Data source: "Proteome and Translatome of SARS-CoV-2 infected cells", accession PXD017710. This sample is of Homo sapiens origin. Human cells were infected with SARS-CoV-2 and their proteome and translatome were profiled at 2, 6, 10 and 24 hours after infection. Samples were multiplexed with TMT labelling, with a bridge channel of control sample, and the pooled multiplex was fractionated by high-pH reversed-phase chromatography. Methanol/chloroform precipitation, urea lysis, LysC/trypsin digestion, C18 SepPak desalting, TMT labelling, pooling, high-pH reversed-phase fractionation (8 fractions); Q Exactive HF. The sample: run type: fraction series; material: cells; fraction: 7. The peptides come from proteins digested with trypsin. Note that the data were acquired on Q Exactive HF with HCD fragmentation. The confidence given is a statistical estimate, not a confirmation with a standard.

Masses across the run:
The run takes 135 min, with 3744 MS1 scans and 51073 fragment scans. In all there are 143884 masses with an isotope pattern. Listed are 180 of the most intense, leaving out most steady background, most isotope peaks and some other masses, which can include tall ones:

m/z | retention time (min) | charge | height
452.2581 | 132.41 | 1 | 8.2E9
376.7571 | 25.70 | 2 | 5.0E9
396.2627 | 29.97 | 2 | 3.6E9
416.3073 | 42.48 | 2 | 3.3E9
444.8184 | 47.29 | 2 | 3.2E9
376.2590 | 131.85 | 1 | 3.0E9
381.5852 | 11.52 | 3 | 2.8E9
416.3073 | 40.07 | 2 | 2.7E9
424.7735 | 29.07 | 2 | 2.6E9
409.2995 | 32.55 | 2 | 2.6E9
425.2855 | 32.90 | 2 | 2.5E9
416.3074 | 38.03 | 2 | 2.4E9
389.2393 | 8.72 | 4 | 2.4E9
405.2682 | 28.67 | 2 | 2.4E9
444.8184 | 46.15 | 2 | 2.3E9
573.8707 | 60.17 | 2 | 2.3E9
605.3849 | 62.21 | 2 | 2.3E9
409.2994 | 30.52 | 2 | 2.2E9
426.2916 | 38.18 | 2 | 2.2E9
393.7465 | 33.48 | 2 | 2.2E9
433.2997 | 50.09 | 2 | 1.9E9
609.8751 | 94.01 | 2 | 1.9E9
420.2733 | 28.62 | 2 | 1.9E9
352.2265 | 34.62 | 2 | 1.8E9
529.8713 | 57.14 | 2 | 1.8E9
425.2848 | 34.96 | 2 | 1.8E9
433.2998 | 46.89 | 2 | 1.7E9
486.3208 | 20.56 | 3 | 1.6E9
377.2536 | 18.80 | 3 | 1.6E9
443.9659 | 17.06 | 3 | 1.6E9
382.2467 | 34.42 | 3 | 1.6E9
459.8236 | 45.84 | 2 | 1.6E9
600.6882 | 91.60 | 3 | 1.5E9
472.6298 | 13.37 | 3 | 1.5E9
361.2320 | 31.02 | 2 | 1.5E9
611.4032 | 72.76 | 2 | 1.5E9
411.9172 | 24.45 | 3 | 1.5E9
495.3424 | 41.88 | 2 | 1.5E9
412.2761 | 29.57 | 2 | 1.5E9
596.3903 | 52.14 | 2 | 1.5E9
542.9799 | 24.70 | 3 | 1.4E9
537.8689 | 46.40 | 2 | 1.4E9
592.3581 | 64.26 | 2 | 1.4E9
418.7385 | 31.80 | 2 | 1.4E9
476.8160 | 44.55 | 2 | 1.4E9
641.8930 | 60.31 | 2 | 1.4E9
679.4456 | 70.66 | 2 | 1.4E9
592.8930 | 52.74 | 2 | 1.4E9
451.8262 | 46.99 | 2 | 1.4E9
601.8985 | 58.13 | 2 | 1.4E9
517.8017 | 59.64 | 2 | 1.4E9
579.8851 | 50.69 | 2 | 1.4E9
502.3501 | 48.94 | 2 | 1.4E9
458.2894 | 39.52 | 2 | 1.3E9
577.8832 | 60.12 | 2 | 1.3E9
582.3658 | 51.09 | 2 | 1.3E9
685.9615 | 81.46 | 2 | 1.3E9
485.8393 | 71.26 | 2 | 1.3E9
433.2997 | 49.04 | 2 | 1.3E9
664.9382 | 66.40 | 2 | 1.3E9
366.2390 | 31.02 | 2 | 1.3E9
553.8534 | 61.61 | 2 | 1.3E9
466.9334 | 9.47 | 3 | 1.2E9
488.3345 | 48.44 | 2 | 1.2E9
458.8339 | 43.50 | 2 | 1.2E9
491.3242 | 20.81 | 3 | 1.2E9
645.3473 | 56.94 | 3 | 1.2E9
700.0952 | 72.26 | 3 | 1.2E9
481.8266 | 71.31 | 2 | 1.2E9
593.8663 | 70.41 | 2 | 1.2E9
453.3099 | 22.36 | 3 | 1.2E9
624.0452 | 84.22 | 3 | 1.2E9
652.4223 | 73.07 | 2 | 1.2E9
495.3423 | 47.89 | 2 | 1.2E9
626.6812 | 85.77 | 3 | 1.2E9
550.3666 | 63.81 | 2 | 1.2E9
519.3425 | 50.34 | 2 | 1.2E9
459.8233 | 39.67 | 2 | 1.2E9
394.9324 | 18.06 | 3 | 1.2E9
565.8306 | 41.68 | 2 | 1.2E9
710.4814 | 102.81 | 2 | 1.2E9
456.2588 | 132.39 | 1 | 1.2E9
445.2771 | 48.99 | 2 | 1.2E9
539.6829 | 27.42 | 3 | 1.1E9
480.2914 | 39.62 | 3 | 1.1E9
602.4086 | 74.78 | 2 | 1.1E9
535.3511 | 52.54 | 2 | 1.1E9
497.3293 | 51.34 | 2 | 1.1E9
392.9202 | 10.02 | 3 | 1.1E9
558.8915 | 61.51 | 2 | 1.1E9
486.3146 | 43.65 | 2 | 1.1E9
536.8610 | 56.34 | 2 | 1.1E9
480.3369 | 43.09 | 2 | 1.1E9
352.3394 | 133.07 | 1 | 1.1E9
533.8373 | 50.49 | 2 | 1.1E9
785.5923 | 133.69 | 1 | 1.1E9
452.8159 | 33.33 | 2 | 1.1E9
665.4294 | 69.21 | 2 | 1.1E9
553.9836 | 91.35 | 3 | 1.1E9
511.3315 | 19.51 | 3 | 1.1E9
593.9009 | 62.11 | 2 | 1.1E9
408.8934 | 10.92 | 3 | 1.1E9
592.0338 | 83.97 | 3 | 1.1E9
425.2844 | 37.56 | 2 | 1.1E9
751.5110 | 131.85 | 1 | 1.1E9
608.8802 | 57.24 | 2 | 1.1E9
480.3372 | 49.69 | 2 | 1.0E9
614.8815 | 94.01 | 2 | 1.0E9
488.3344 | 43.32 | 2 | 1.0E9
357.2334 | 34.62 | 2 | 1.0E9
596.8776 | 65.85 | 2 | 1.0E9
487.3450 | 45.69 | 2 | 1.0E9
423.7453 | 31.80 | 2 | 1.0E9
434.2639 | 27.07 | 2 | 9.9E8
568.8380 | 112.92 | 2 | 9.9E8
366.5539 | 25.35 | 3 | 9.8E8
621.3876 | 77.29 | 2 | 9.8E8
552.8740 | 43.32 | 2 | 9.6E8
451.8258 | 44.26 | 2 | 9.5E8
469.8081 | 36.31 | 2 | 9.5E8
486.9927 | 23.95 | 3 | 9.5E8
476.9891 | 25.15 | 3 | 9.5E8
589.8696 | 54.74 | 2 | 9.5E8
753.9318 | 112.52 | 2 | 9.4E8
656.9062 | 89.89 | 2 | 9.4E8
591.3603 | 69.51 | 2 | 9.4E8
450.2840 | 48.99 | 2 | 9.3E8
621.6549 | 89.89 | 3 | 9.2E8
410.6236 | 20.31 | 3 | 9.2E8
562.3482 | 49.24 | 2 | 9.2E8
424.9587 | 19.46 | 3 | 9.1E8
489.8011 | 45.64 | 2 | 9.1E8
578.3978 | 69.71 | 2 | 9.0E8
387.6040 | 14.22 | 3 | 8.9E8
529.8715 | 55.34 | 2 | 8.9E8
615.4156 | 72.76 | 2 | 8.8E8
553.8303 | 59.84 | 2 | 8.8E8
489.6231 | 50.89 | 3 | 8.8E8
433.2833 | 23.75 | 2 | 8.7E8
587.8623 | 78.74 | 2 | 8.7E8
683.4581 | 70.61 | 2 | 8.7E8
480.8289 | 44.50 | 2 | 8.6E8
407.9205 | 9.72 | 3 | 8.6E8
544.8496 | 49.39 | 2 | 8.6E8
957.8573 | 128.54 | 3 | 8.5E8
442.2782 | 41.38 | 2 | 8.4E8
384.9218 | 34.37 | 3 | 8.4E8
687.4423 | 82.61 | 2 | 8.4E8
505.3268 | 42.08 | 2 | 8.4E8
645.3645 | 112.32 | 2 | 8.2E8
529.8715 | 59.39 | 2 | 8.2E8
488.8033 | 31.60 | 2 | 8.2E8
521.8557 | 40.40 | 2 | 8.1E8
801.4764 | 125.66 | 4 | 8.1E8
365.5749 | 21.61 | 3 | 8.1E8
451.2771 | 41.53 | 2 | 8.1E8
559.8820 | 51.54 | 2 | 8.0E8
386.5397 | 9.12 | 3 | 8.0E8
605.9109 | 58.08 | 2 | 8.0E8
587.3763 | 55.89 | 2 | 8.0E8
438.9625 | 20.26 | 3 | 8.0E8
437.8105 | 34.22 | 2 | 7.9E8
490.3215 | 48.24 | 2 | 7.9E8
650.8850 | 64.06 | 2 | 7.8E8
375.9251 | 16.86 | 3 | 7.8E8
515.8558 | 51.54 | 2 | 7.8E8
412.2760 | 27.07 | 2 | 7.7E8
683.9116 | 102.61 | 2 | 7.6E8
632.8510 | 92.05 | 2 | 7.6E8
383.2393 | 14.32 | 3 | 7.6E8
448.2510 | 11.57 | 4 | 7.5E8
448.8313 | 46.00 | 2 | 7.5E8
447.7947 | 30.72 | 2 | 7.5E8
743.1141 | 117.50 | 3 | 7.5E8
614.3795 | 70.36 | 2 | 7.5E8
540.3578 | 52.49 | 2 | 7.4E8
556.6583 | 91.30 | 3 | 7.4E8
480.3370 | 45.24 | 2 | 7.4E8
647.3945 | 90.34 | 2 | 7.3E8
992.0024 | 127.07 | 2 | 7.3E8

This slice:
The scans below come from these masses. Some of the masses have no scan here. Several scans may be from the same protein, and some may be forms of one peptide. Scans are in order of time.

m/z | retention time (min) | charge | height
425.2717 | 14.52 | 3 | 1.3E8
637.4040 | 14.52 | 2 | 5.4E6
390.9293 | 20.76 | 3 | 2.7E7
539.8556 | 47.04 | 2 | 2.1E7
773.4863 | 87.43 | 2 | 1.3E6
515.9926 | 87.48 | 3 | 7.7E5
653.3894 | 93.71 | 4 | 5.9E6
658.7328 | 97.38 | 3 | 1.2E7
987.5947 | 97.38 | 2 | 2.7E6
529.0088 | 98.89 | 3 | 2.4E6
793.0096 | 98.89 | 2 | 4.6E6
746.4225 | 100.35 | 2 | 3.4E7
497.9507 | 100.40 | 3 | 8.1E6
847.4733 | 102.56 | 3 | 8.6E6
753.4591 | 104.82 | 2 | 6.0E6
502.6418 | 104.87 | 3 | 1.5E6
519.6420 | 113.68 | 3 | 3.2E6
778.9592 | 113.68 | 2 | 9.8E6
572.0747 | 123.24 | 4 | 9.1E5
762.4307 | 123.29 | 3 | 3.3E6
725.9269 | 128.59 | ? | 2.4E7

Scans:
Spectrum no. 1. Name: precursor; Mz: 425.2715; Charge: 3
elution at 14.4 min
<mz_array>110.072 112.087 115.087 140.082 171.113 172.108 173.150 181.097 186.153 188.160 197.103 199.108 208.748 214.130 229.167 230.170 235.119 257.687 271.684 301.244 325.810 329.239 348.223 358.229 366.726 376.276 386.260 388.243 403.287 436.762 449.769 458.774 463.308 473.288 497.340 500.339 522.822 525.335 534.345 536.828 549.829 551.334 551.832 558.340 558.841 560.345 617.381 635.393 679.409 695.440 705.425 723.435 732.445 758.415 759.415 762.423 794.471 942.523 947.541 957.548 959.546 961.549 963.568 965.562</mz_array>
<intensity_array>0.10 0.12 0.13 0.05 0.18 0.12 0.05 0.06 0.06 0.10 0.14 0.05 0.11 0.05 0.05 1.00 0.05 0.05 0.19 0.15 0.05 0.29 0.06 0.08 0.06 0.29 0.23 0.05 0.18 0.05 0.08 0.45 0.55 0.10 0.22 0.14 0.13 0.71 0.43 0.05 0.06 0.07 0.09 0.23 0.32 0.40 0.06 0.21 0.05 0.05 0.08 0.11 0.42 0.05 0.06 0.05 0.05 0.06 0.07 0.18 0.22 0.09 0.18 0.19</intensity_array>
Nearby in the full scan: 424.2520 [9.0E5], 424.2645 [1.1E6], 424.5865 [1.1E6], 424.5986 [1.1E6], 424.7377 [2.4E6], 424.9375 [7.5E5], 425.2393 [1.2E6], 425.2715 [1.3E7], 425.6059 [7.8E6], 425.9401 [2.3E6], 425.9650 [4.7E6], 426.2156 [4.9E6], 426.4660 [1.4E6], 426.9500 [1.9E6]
Best hit: [TMT6plex]-VGRPTASK[TMT6plex] (0.99)
Labelled peaks:
376.276 → y1
463.308 → y2
534.345 → y3
635.393 → y4
732.445 → y5
366.726 → y5^2
473.288 → y7^2
329.239 → b1
386.260 → b2
271.684 → b3^2
449.769 → b7^2
617.381 → y4-H2O
525.335 → b3-NH3
723.435 → b5-NH3
794.471 → b6-NH3
301.244 → a1
112.087 → Imm-R-NH3
230.170 → whole tag

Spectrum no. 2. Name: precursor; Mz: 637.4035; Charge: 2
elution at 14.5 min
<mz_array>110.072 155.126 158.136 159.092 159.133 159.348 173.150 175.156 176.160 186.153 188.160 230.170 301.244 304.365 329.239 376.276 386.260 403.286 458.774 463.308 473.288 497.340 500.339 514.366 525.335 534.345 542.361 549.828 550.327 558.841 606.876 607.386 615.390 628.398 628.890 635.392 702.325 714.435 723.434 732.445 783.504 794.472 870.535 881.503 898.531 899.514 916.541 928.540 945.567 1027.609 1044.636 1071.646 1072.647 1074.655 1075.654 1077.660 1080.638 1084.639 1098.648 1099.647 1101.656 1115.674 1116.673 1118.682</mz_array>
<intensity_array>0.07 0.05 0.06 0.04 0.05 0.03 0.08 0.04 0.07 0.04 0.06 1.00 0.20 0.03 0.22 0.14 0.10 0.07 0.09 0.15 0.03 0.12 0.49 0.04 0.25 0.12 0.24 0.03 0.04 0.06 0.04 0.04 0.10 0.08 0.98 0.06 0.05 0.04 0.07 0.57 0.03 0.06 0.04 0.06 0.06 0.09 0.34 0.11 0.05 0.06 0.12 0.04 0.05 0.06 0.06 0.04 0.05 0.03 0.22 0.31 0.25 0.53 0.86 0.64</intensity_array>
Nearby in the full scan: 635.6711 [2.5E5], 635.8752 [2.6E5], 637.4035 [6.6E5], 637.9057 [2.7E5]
Same neutral mass as scan 1, in a different charge state and at about the same time. The peaks in common include scan 1's b1, b2, y1, y2, y3, y4, y5 and y7^2.
Best hit: [TMT6plex]-VGRPTASK[TMT6plex] (0.99)
Labelled peaks:
376.276 → y1
463.308 → y2
534.345 → y3
635.392 → y4
732.445 → y5
945.567 → y7
473.288 → y7^2
329.239 → b1
386.260 → b2
542.361 → b3
898.531 → b7
714.435 → y5-H2O
870.535 → y6-H2O
928.540 → y7-NH3
525.335 → b3-NH3
723.434 → b5-NH3
794.472 → b6-NH3
881.503 → b7-NH3
301.244 → a1
514.366 → a3
628.398 → parent-H2O^2
628.890 → parent-NH3^2
230.170 → whole tag

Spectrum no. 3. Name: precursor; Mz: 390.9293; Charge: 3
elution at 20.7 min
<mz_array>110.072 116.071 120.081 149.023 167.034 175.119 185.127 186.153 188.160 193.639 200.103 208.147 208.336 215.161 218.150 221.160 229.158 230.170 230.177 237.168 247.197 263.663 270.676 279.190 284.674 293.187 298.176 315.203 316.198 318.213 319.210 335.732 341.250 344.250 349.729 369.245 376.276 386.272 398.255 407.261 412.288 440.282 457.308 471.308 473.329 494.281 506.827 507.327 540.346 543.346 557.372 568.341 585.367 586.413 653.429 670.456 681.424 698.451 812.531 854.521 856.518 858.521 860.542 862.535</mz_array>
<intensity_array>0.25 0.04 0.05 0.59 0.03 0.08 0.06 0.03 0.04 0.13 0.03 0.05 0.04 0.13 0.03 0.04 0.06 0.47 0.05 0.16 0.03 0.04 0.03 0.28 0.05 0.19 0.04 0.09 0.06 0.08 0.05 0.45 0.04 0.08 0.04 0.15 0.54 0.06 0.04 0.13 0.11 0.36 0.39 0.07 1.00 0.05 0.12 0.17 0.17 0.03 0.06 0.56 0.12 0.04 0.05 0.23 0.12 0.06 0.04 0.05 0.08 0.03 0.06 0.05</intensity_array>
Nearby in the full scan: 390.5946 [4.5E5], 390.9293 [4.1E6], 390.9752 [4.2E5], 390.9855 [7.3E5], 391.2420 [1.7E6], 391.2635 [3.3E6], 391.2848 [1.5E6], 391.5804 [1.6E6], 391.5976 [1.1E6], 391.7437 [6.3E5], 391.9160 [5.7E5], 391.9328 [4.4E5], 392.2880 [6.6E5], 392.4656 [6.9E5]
Best hit: [TMT6plex]-ARAVAPK[TMT6plex] (0.55); alternatively [TMT6plex]-RAAAVPK[TMT6plex] (0.05); alternatively something else (0.40)
Labelled peaks (best match):
376.276 → y1
473.329 → y2
237.168 → y2^2
457.308 → b2
229.158 → b2^2
698.451 → b5
349.729 → b5^2
398.255 → b6^2
440.282 → b2-NH3
681.424 → b5-NH3
670.456 → a5
230.170 → whole tag

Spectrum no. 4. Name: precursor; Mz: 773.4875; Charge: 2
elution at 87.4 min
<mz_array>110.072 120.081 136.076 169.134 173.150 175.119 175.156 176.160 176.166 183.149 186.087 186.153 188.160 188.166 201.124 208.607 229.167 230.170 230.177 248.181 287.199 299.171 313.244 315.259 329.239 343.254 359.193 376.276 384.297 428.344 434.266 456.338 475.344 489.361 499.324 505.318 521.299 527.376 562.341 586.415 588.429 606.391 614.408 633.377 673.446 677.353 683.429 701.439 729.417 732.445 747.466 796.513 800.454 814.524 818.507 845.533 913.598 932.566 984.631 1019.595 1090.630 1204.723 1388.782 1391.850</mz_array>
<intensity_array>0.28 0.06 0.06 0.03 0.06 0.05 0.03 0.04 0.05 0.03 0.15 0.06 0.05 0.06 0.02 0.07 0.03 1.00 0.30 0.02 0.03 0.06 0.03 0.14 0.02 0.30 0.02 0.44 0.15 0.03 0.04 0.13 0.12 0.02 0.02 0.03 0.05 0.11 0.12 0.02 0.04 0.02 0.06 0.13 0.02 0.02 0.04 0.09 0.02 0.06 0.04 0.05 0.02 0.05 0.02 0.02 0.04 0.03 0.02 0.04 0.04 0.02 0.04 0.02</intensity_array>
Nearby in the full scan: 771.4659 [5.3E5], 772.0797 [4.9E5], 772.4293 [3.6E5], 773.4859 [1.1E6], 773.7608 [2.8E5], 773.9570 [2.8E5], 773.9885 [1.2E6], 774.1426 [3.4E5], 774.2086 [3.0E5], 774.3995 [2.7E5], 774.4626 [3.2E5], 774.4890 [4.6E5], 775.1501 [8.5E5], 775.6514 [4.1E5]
Best hit: [TMT6plex]-LIASSLVAGEK[TMT6plex] (0.99)
Labelled peaks:
376.276 → y1
505.318 → y2
562.341 → y3
633.377 → y4
732.445 → y5
845.533 → y6
932.566 → y7
1019.595 → y8
1090.630 → y9
343.254 → b1
456.338 → b2
527.376 → b3
614.408 → b4
701.439 → b5
814.524 → b6
913.598 → b7
984.631 → b8
683.429 → b5-H2O
796.513 → b6-H2O
315.259 → a1
428.344 → a2
586.415 → a4
673.446 → a5
359.193 → internal IASS
230.170 → whole tag

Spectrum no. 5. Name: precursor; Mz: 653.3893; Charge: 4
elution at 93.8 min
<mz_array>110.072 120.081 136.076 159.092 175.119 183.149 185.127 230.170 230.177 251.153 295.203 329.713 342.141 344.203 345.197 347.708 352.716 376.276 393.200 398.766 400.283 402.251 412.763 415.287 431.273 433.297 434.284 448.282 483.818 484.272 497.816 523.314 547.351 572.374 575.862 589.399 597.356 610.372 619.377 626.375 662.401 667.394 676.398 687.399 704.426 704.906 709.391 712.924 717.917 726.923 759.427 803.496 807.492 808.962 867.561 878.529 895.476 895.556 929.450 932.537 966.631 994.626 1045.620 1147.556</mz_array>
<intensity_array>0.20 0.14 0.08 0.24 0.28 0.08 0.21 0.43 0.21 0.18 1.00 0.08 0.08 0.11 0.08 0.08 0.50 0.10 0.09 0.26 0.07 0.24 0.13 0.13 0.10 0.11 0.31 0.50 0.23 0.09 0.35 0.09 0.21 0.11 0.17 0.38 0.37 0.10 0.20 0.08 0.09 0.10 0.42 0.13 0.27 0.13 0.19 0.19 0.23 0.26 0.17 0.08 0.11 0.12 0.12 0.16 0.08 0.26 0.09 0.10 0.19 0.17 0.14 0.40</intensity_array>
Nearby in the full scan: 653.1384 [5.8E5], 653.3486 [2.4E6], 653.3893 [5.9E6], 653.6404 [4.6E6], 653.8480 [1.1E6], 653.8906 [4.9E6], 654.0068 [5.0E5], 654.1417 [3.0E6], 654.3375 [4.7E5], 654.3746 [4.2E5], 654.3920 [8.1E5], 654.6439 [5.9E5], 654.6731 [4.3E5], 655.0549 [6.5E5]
Best hit: [TMT6plex]-DRLPLAVVGSNTIIEVN[Deamidated]GK[TMT6plex]R (0.99)
Labelled peaks:
175.119 → y1
589.399 → y3
295.203 → y3^2
704.426 → y4
352.716 → y4^2
803.496 → y5
402.251 → y5^2
932.537 → y6
1045.620 → y7
523.314 → y7^2
687.399 → y10^2
759.427 → y12^2
808.962 → y13^2
345.197 → b1
251.153 → b2^2
412.763 → b5^2
895.556 → b6
448.282 → b6^2
994.626 → b7
497.816 → b7^2
547.351 → b8^2
575.862 → b9^2
619.377 → b10^2
676.398 → b11^2
726.923 → b12^2
572.374 → y3-NH3
344.203 → y4-NH3^2
484.272 → b2-NH3
597.356 → b3-NH3
347.708 → b4-NH3^2
807.492 → b5-NH3
878.529 → b6-NH3
610.372 → b10-H2O^2
667.394 → b11-H2O^2
717.917 → b12-H2O^2
867.561 → a6
966.631 → a7
185.127 → internal LA
415.287 → internal GK[TMT6plex]
230.170 → whole tag

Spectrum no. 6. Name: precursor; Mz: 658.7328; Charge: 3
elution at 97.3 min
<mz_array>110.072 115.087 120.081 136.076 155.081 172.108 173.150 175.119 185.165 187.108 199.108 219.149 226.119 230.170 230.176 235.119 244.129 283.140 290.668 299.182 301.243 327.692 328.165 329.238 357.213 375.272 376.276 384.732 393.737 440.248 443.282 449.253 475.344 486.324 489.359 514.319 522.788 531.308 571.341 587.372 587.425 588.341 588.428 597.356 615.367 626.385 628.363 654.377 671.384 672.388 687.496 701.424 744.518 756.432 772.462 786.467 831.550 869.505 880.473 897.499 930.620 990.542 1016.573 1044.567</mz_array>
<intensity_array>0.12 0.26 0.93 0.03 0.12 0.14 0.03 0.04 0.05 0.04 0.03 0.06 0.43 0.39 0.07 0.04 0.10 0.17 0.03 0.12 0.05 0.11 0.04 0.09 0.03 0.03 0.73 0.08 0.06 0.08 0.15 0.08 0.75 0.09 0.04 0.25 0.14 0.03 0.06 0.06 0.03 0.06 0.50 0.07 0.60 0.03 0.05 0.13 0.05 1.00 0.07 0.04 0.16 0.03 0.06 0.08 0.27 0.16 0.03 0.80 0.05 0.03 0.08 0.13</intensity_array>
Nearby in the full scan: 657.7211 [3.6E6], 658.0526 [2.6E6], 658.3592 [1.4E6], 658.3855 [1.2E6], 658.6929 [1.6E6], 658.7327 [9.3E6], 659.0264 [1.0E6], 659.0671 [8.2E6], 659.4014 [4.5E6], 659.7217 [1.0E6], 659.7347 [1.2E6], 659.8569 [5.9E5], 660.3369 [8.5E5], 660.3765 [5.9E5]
Best hit: [TMT6plex]-VNATGPQFVSGVIVK[TMT6plex] (0.99)
Labelled peaks:
376.276 → y1
475.344 → y2
588.428 → y3
687.496 → y4
744.518 → y5
831.550 → y6
930.620 → y7
329.238 → b1
443.282 → b2
514.319 → b3
615.367 → b4
672.388 → b5
897.499 → b7
1044.567 → b8
597.356 → b4-H2O
654.377 → b5-H2O
880.473 → b7-NH3
301.243 → a1
486.324 → a3
587.372 → a4
869.505 → a7
1016.573 → a8
155.081 → internal GP
187.108 → internal VS
226.119 → internal PQ
244.129 → internal VSG
283.140 → internal GPQ
357.213 → internal SGVI
120.081 → Imm-F
230.170 → whole tag

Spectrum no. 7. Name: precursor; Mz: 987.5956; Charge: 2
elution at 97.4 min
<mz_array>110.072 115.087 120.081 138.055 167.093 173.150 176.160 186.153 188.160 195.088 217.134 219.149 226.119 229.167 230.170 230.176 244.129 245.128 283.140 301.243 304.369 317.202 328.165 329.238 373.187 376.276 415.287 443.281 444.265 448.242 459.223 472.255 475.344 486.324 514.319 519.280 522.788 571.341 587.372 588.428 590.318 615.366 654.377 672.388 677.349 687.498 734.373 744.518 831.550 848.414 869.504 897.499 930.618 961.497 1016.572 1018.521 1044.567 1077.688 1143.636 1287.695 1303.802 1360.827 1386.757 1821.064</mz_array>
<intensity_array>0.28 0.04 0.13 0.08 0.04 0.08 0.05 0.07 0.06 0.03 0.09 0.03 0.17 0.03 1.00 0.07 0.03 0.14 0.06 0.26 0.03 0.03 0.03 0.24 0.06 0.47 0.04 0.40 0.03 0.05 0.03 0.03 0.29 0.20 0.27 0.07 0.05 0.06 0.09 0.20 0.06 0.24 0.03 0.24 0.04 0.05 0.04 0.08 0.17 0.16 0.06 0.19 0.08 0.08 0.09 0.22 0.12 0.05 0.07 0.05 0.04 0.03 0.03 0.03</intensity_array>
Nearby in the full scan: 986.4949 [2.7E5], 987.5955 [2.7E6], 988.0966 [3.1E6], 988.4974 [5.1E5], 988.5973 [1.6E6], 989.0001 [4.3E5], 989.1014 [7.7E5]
Same neutral mass as scan 6, in a different charge state and at about the same time. The peaks in common include that scan's b8, y1, y2, y3, y4, y5, y6 and y7.
Best hit: [TMT6plex]-VNATGPQFVSGVIVK[TMT6plex] (0.99)
Labelled peaks:
376.276 → y1
475.344 → y2
588.428 → y3
687.498 → y4
744.518 → y5
831.550 → y6
930.618 → y7
1077.688 → y8
329.238 → b1
443.281 → b2
514.319 → b3
615.366 → b4
672.388 → b5
897.499 → b7
1044.567 → b8
1143.636 → b9
1287.695 → b11
1386.757 → b12
654.377 → b5-H2O
301.243 → a1
415.287 → a2
486.324 → a3
587.372 → a4
869.504 → a7
1016.572 → a8
226.119 → internal PQ
244.129 → internal VSG
283.140 → internal GPQ
373.187 → internal PQF
472.255 → internal PQFV
120.081 → Imm-F
230.170 → whole tag
Probably mixed in: [TMT6plex]-SMAASGNLGHTPFVDEL, charge 2, m/z 988.00; its peaks: b2 448.242, b3 519.280, b4 590.318, b5 677.349, b6 734.373, b7 848.414, b8 961.497, b9 1018.521

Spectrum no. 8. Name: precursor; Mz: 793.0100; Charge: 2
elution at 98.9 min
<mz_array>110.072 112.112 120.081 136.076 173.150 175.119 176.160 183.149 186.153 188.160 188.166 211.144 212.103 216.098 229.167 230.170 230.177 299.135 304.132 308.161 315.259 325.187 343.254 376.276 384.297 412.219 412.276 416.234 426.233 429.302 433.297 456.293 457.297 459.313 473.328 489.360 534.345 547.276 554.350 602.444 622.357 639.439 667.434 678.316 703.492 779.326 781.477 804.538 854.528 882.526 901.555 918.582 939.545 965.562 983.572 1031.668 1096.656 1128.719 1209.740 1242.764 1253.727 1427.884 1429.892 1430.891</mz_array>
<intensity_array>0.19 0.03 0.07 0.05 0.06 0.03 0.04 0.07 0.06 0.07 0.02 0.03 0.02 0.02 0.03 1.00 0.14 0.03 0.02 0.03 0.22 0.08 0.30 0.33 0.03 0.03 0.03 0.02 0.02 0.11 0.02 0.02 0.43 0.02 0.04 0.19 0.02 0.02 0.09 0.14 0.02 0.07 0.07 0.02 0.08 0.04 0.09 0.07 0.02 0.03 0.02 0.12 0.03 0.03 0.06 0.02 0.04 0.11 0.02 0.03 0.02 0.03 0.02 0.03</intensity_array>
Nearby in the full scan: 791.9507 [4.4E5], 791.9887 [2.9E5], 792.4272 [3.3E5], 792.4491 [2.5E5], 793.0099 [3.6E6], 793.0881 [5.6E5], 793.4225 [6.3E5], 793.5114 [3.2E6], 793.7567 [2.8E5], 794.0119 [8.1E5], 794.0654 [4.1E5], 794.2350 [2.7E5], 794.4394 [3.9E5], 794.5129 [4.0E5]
Best hit: [TMT6plex]-LNPINTTLLK[TMT6plex] (0.99)
Labelled peaks:
376.276 → y1
489.360 → y2
602.444 → y3
703.492 → y4
804.538 → y5
918.582 → y6
1031.668 → y7
1128.719 → y8
1242.764 → y9
343.254 → b1
457.297 → b2
554.350 → b3
667.434 → b4
781.477 → b5
882.526 → b6
983.572 → b7
1096.656 → b8
1209.740 → b9
901.555 → y6-NH3
965.562 → b7-H2O
315.259 → a1
429.302 → a2
639.439 → a4
854.528 → a6
183.149 → internal PI-CO
211.144 → internal PI
212.103 → internal NP
216.098 → internal NT
325.187 → internal NPI
426.233 → internal PINT
230.170 → whole tag

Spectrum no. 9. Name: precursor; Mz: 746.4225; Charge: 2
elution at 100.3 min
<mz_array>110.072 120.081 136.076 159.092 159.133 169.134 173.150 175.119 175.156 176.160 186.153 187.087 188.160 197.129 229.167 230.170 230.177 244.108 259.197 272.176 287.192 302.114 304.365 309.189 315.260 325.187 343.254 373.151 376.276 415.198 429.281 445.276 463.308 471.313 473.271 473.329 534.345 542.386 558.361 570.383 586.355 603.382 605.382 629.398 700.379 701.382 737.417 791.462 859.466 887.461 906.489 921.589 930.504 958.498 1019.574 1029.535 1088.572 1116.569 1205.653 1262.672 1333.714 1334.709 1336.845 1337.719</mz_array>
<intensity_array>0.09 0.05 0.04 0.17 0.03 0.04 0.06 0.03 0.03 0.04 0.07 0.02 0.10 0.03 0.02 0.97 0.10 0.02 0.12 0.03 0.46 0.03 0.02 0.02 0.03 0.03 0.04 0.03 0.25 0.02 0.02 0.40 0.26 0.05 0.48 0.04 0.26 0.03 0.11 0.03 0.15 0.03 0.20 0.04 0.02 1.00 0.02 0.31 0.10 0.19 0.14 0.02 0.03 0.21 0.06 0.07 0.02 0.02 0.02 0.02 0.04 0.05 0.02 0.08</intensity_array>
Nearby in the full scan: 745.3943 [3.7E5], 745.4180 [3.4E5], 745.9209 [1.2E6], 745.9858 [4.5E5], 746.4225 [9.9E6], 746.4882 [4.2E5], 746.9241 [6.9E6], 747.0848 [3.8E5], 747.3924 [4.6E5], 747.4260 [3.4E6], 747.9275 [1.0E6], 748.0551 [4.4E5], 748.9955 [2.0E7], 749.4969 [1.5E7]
Best hit: [TMT6plex]-GWIDWAASK[TMT6plex] (0.99)
Labelled peaks:
376.276 → y1
463.308 → y2
534.345 → y3
605.382 → y4
791.462 → y5
906.489 → y6
1019.574 → y7
1205.653 → y8
287.192 → b1
473.271 → b2
586.355 → b3
701.382 → b4
887.461 → b5
958.498 → b6
1029.535 → b7
1116.569 → b8
259.197 → a1
445.276 → a2
558.361 → a3
859.466 → a5
930.504 → a6
1088.572 → a8
737.417 → parent-H2O^2
302.114 → internal DW
373.151 → internal DWA
415.198 → internal WID
159.092 → Imm-W
230.170 → whole tag

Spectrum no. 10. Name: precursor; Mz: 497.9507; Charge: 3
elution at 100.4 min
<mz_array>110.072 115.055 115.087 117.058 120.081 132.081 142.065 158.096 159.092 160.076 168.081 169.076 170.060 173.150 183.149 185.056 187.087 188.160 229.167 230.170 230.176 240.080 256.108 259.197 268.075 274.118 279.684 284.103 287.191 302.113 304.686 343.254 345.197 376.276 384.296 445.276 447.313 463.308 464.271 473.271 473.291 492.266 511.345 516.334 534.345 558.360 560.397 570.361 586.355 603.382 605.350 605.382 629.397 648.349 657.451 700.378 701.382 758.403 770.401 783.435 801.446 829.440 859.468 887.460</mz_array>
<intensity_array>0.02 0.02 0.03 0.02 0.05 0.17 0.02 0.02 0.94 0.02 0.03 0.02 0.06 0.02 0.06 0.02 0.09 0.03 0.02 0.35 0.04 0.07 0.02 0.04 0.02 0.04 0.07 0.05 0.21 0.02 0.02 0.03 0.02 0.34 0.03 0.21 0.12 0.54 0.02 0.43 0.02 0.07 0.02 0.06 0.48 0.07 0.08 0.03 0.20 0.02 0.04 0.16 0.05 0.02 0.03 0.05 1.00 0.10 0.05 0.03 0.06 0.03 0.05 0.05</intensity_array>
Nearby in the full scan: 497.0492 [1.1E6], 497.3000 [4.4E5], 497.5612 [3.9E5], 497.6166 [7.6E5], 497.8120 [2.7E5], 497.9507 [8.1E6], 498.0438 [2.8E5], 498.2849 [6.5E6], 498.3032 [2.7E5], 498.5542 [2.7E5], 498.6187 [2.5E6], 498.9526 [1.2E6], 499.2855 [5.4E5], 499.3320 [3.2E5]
Same neutral mass as scan 9, at another charge and at about the same time. Recurring here: scan 9's b2, b3, b4, b5, y1, y2, y3 and y4.
Best hit: [TMT6plex]-GWIDWAASK[TMT6plex] (0.99)
Labelled peaks:
376.276 → y1
463.308 → y2
534.345 → y3
605.382 → y4
287.191 → b1
473.271 → b2
586.355 → b3
701.382 → b4
887.460 → b5
516.334 → y3-H2O
259.197 → a1
445.276 → a2
558.360 → a3
859.468 → a5
274.118 → internal DW-CO
302.113 → internal DW
159.092 → Imm-W
230.170 → whole tag

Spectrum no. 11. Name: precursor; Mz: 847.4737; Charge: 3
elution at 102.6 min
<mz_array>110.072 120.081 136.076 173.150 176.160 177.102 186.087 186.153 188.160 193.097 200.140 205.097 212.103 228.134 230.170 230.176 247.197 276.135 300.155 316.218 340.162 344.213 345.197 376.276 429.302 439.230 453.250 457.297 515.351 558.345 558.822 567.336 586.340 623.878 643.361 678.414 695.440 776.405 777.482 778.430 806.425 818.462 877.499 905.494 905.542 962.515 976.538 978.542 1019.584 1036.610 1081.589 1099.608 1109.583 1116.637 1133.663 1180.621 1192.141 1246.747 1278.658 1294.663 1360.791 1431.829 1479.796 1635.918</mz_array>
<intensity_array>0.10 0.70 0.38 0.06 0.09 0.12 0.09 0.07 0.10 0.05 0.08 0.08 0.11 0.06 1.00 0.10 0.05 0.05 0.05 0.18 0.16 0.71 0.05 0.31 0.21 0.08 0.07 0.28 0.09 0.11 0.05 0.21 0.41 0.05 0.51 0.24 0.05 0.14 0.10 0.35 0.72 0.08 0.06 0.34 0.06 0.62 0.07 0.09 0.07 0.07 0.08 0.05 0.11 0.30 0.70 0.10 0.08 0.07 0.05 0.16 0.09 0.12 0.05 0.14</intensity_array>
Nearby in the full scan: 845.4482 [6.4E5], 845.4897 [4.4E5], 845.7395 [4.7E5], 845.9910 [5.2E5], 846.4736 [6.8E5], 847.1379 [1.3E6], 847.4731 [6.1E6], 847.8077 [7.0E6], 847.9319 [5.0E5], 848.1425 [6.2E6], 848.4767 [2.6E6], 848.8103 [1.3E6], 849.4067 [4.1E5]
Best hit: [TMT6plex]-NLEGYVGFANLPNQVYRK[TMT6plex] (0.99)
Labelled peaks:
376.276 → y1
695.440 → y3
1036.610 → y6
1133.663 → y7
567.336 → y7^2
1246.747 → y8
623.878 → y8^2
1360.791 → y9
1431.829 → y10
1635.918 → y12
818.462 → y12^2
344.213 → b1
457.297 → b2
586.340 → b3
643.361 → b4
806.425 → b5
905.494 → b6
962.515 → b7
1109.583 → b8
1180.621 → b9
1294.663 → b10
515.351 → y2-NH3
678.414 → y3-NH3
777.482 → y4-NH3
905.542 → y5-NH3
1019.584 → y6-NH3
1116.637 → y7-NH3
558.822 → y7-NH3^2
316.218 → a1
429.302 → a2
558.345 → a3
778.430 → a5
877.499 → a6
1081.589 → a8
177.102 → internal GF-CO
186.087 → internal AN
200.140 → internal NL-CO
205.097 → internal GF
212.103 → internal PN
228.134 → internal NL
276.135 → internal GFA
300.155 → internal LEG
340.162 → internal PNQ
439.230 → internal NLPN
120.081 → Imm-F
136.076 → Imm-Y
230.170 → whole tag

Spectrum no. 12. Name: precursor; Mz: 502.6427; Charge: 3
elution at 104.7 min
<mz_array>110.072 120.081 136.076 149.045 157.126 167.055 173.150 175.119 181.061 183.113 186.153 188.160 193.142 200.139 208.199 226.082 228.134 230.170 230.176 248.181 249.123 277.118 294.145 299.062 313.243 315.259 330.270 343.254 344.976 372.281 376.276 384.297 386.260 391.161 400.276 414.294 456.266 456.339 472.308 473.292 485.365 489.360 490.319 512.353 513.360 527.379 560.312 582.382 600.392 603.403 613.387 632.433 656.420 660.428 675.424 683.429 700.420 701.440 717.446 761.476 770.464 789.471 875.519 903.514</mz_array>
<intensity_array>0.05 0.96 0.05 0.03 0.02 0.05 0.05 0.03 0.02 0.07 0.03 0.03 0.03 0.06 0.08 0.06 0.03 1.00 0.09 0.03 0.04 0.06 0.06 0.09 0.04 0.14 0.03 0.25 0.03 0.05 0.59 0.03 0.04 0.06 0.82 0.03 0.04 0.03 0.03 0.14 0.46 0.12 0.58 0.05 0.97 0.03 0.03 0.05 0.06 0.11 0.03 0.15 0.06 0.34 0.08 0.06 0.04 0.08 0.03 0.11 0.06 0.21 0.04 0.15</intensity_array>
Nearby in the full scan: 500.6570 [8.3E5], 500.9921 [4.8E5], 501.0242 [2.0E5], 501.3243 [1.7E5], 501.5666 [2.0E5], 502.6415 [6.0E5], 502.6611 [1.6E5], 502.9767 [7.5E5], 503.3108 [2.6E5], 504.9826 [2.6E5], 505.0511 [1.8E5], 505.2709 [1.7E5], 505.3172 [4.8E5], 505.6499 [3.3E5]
Best hit: [TMT6plex]-LGIFENLNK[TMT6plex] (0.99)
Labelled peaks:
376.276 → y1
490.319 → y2
603.403 → y3
717.446 → y4
343.254 → b1
400.276 → b2
513.360 → b3
660.428 → b4
789.471 → b5
903.514 → b6
472.308 → y2-H2O
473.292 → y2-NH3
700.420 → y4-NH3
315.259 → a1
372.281 → a2
485.365 → a3
632.433 → a4
761.476 → a5
875.519 → a6
200.139 → internal NL-CO
228.134 → internal NL
249.123 → internal FE-CO
277.118 → internal FE
391.161 → internal FEN
120.081 → Imm-F
230.170 → whole tag

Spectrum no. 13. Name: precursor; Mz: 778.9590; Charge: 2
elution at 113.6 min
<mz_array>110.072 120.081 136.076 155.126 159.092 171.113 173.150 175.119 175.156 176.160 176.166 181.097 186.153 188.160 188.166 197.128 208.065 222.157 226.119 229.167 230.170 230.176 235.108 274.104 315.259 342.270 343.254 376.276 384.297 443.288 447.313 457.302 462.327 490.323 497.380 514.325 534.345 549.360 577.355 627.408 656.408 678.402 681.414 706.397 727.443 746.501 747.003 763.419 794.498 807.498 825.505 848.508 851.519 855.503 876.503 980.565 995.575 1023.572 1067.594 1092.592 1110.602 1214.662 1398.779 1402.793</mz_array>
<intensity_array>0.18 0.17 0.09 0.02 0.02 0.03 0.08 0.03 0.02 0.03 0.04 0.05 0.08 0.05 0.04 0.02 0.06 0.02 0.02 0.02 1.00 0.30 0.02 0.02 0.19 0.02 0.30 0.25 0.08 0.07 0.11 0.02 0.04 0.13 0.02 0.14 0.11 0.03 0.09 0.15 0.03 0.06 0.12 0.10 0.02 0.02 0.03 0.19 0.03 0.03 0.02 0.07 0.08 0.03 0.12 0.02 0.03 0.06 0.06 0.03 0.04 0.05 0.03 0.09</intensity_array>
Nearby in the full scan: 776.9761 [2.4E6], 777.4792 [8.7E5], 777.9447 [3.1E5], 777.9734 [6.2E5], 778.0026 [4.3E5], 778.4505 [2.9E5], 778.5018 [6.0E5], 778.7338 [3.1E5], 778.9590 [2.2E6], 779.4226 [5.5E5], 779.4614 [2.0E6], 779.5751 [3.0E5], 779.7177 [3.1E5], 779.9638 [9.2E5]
Best hit: [TMT6plex]-LFSEGLFSAK[TMT6plex] (0.99)
Labelled peaks:
376.276 → y1
447.313 → y2
534.345 → y3
681.414 → y4
794.498 → y5
851.519 → y6
980.565 → y7
1067.594 → y8
1214.662 → y9
343.254 → b1
490.323 → b2
577.355 → b3
706.397 → b4
763.419 → b5
876.503 → b6
1023.572 → b7
1110.602 → b8
1092.592 → b8-H2O
315.259 → a1
462.327 → a2
549.360 → a3
678.402 → a4
848.508 → a6
995.575 → a7
171.113 → internal GL
235.108 → internal FS
274.104 → internal SEG
120.081 → Imm-F
230.170 → whole tag

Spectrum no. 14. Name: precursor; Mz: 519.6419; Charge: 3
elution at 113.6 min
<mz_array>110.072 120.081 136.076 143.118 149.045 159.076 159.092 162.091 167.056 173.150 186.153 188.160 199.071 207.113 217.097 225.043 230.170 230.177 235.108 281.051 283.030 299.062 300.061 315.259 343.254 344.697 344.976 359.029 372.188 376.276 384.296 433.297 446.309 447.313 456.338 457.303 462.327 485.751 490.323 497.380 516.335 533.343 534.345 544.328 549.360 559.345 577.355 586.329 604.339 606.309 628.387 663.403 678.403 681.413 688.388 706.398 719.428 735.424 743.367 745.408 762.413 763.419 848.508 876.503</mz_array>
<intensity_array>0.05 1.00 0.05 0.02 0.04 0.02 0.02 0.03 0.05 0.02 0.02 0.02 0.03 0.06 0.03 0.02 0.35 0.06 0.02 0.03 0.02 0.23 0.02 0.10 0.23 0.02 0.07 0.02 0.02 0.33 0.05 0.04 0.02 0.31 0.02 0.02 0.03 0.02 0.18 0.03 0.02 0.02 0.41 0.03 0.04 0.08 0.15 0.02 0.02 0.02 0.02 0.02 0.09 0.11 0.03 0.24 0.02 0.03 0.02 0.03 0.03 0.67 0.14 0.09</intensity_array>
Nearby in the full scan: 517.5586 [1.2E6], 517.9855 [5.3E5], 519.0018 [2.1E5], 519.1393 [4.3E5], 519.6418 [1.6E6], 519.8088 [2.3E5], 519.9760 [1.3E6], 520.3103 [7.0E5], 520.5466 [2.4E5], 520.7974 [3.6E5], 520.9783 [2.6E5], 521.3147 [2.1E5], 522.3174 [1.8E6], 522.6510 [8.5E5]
Same neutral mass as scan 13, at another charge and at about the same time. Recurring here: scan 13's b3, b4, b5, b6, y1, y2, y3 and y4.
Best hit: [TMT6plex]-LFSEGLFSAK[TMT6plex] (0.99)
Labelled peaks:
376.276 → y1
447.313 → y2
534.345 → y3
681.413 → y4
343.254 → b1
490.323 → b2
577.355 → b3
706.398 → b4
763.419 → b5
876.503 → b6
516.335 → y3-H2O
663.403 → y4-H2O
559.345 → b3-H2O
688.388 → b4-H2O
745.408 → b5-H2O
315.259 → a1
462.327 → a2
549.360 → a3
678.403 → a4
735.424 → a5
848.508 → a6
159.076 → internal SA
207.113 → internal FS-CO
217.097 → internal FS-H2O
235.108 → internal FS
120.081 → Imm-F
230.170 → whole tag

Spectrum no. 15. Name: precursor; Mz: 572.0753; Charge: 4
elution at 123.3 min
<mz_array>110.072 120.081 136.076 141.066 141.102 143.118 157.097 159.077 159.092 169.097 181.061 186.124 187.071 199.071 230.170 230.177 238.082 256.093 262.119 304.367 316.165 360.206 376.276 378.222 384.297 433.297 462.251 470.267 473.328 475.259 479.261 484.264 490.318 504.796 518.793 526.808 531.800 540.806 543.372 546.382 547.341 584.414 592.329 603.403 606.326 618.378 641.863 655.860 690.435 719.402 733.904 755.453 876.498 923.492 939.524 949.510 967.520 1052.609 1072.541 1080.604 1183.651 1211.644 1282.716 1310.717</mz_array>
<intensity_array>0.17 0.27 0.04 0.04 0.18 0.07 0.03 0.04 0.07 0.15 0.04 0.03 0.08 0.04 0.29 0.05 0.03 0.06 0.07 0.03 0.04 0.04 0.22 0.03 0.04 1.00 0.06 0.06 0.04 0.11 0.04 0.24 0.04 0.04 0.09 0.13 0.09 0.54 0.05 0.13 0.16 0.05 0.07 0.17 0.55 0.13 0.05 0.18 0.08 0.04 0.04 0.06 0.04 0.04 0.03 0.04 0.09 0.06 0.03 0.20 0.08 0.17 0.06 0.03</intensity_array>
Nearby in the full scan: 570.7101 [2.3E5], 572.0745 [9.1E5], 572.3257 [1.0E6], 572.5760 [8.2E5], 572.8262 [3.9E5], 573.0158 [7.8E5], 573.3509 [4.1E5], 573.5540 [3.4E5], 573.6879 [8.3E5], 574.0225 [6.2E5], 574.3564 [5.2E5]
Best hit: [TMT6plex]-RGFEFTLMVVGESGLGK[TMT6plex] (0.99)
Labelled peaks:
376.276 → y1
433.297 → y2
546.382 → y3
603.403 → y4
690.435 → y5
876.498 → y7
719.402 → b4
360.206 → b4^2
967.520 → b6
484.264 → b6^2
1080.604 → b7
540.806 → b7^2
1211.644 → b8
606.326 → b8^2
1310.717 → b9
655.860 → b9^2
733.904 → b11^2
949.510 → b6-H2O
475.259 → b6-H2O^2
531.800 → b7-H2O^2
939.524 → a6
1052.609 → a7
1183.651 → a8
1282.716 → a9
157.097 → internal VG
159.077 → internal GE-CO
187.071 → internal GE
120.081 → Imm-F
230.170 → whole tag

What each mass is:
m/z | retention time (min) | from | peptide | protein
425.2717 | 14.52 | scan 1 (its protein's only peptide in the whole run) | [TMT6plex]-VGRPTASK[TMT6plex] | NUCKS1 (rests on one peptide)
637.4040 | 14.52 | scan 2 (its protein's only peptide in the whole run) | [TMT6plex]-VGRPTASK[TMT6plex] | NUCKS1 (rests on one peptide)
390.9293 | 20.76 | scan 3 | [TMT6plex]-ARAVAPK[TMT6plex] (uncertain) | -
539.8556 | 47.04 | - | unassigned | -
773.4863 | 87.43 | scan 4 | [TMT6plex]-LIASSLVAGEK[TMT6plex] | GAPVD1
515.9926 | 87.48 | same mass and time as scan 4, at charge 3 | [TMT6plex]-LIASSLVAGEK[TMT6plex] | GAPVD1
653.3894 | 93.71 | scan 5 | [TMT6plex]-DRLPLAVVGSNTIIEVN[Deamidated]GK[TMT6plex]R | SEPTIN7
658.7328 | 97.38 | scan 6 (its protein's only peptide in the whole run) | [TMT6plex]-VNATGPQFVSGVIVK[TMT6plex] | LARP7 (rests on one peptide)
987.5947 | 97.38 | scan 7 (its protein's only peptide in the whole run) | [TMT6plex]-VNATGPQFVSGVIVK[TMT6plex] | LARP7 (rests on one peptide)
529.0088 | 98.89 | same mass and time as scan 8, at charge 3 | [TMT6plex]-LNPINTTLLK[TMT6plex] | NDRG3
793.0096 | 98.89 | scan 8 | [TMT6plex]-LNPINTTLLK[TMT6plex] | NDRG3
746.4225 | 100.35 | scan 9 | [TMT6plex]-GWIDWAASK[TMT6plex] | NDRG3
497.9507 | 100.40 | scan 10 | [TMT6plex]-GWIDWAASK[TMT6plex] | NDRG3
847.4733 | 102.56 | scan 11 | [TMT6plex]-NLEGYVGFANLPNQVYRK[TMT6plex] | SEPTIN7
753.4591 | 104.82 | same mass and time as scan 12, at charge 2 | [TMT6plex]-LGIFENLNK[TMT6plex] | MTMR1
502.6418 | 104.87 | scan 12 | [TMT6plex]-LGIFENLNK[TMT6plex] | MTMR1
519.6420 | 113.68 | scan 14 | [TMT6plex]-LFSEGLFSAK[TMT6plex] | GAPVD1
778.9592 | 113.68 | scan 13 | [TMT6plex]-LFSEGLFSAK[TMT6plex] | GAPVD1
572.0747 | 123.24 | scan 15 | [TMT6plex]-RGFEFTLMVVGESGLGK[TMT6plex] | SEPTIN7
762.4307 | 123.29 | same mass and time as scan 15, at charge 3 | [TMT6plex]-RGFEFTLMVVGESGLGK[TMT6plex] | SEPTIN7
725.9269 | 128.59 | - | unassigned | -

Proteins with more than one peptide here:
- Scans 4, 13 and 14: 2 peptides of GTPase-activating protein and VPS9 domain-containing protein 1 (GAPVD1, Q14C86). These scans cover residues 109-119 and 184-193 of its 1478 residues.
- Scans 5, 11 and 15: 3 peptides of Septin-7 (SEPTIN7, Q16181). These scans cover residues 26-43, 47-63 and 242-261 of its 437 residues.
- Scans 8, 9 and 10: 2 peptides of Protein NDRG3 (NDRG3, Q9UGV2). These scans cover residues 169-177 and 277-286 of its 375 residues.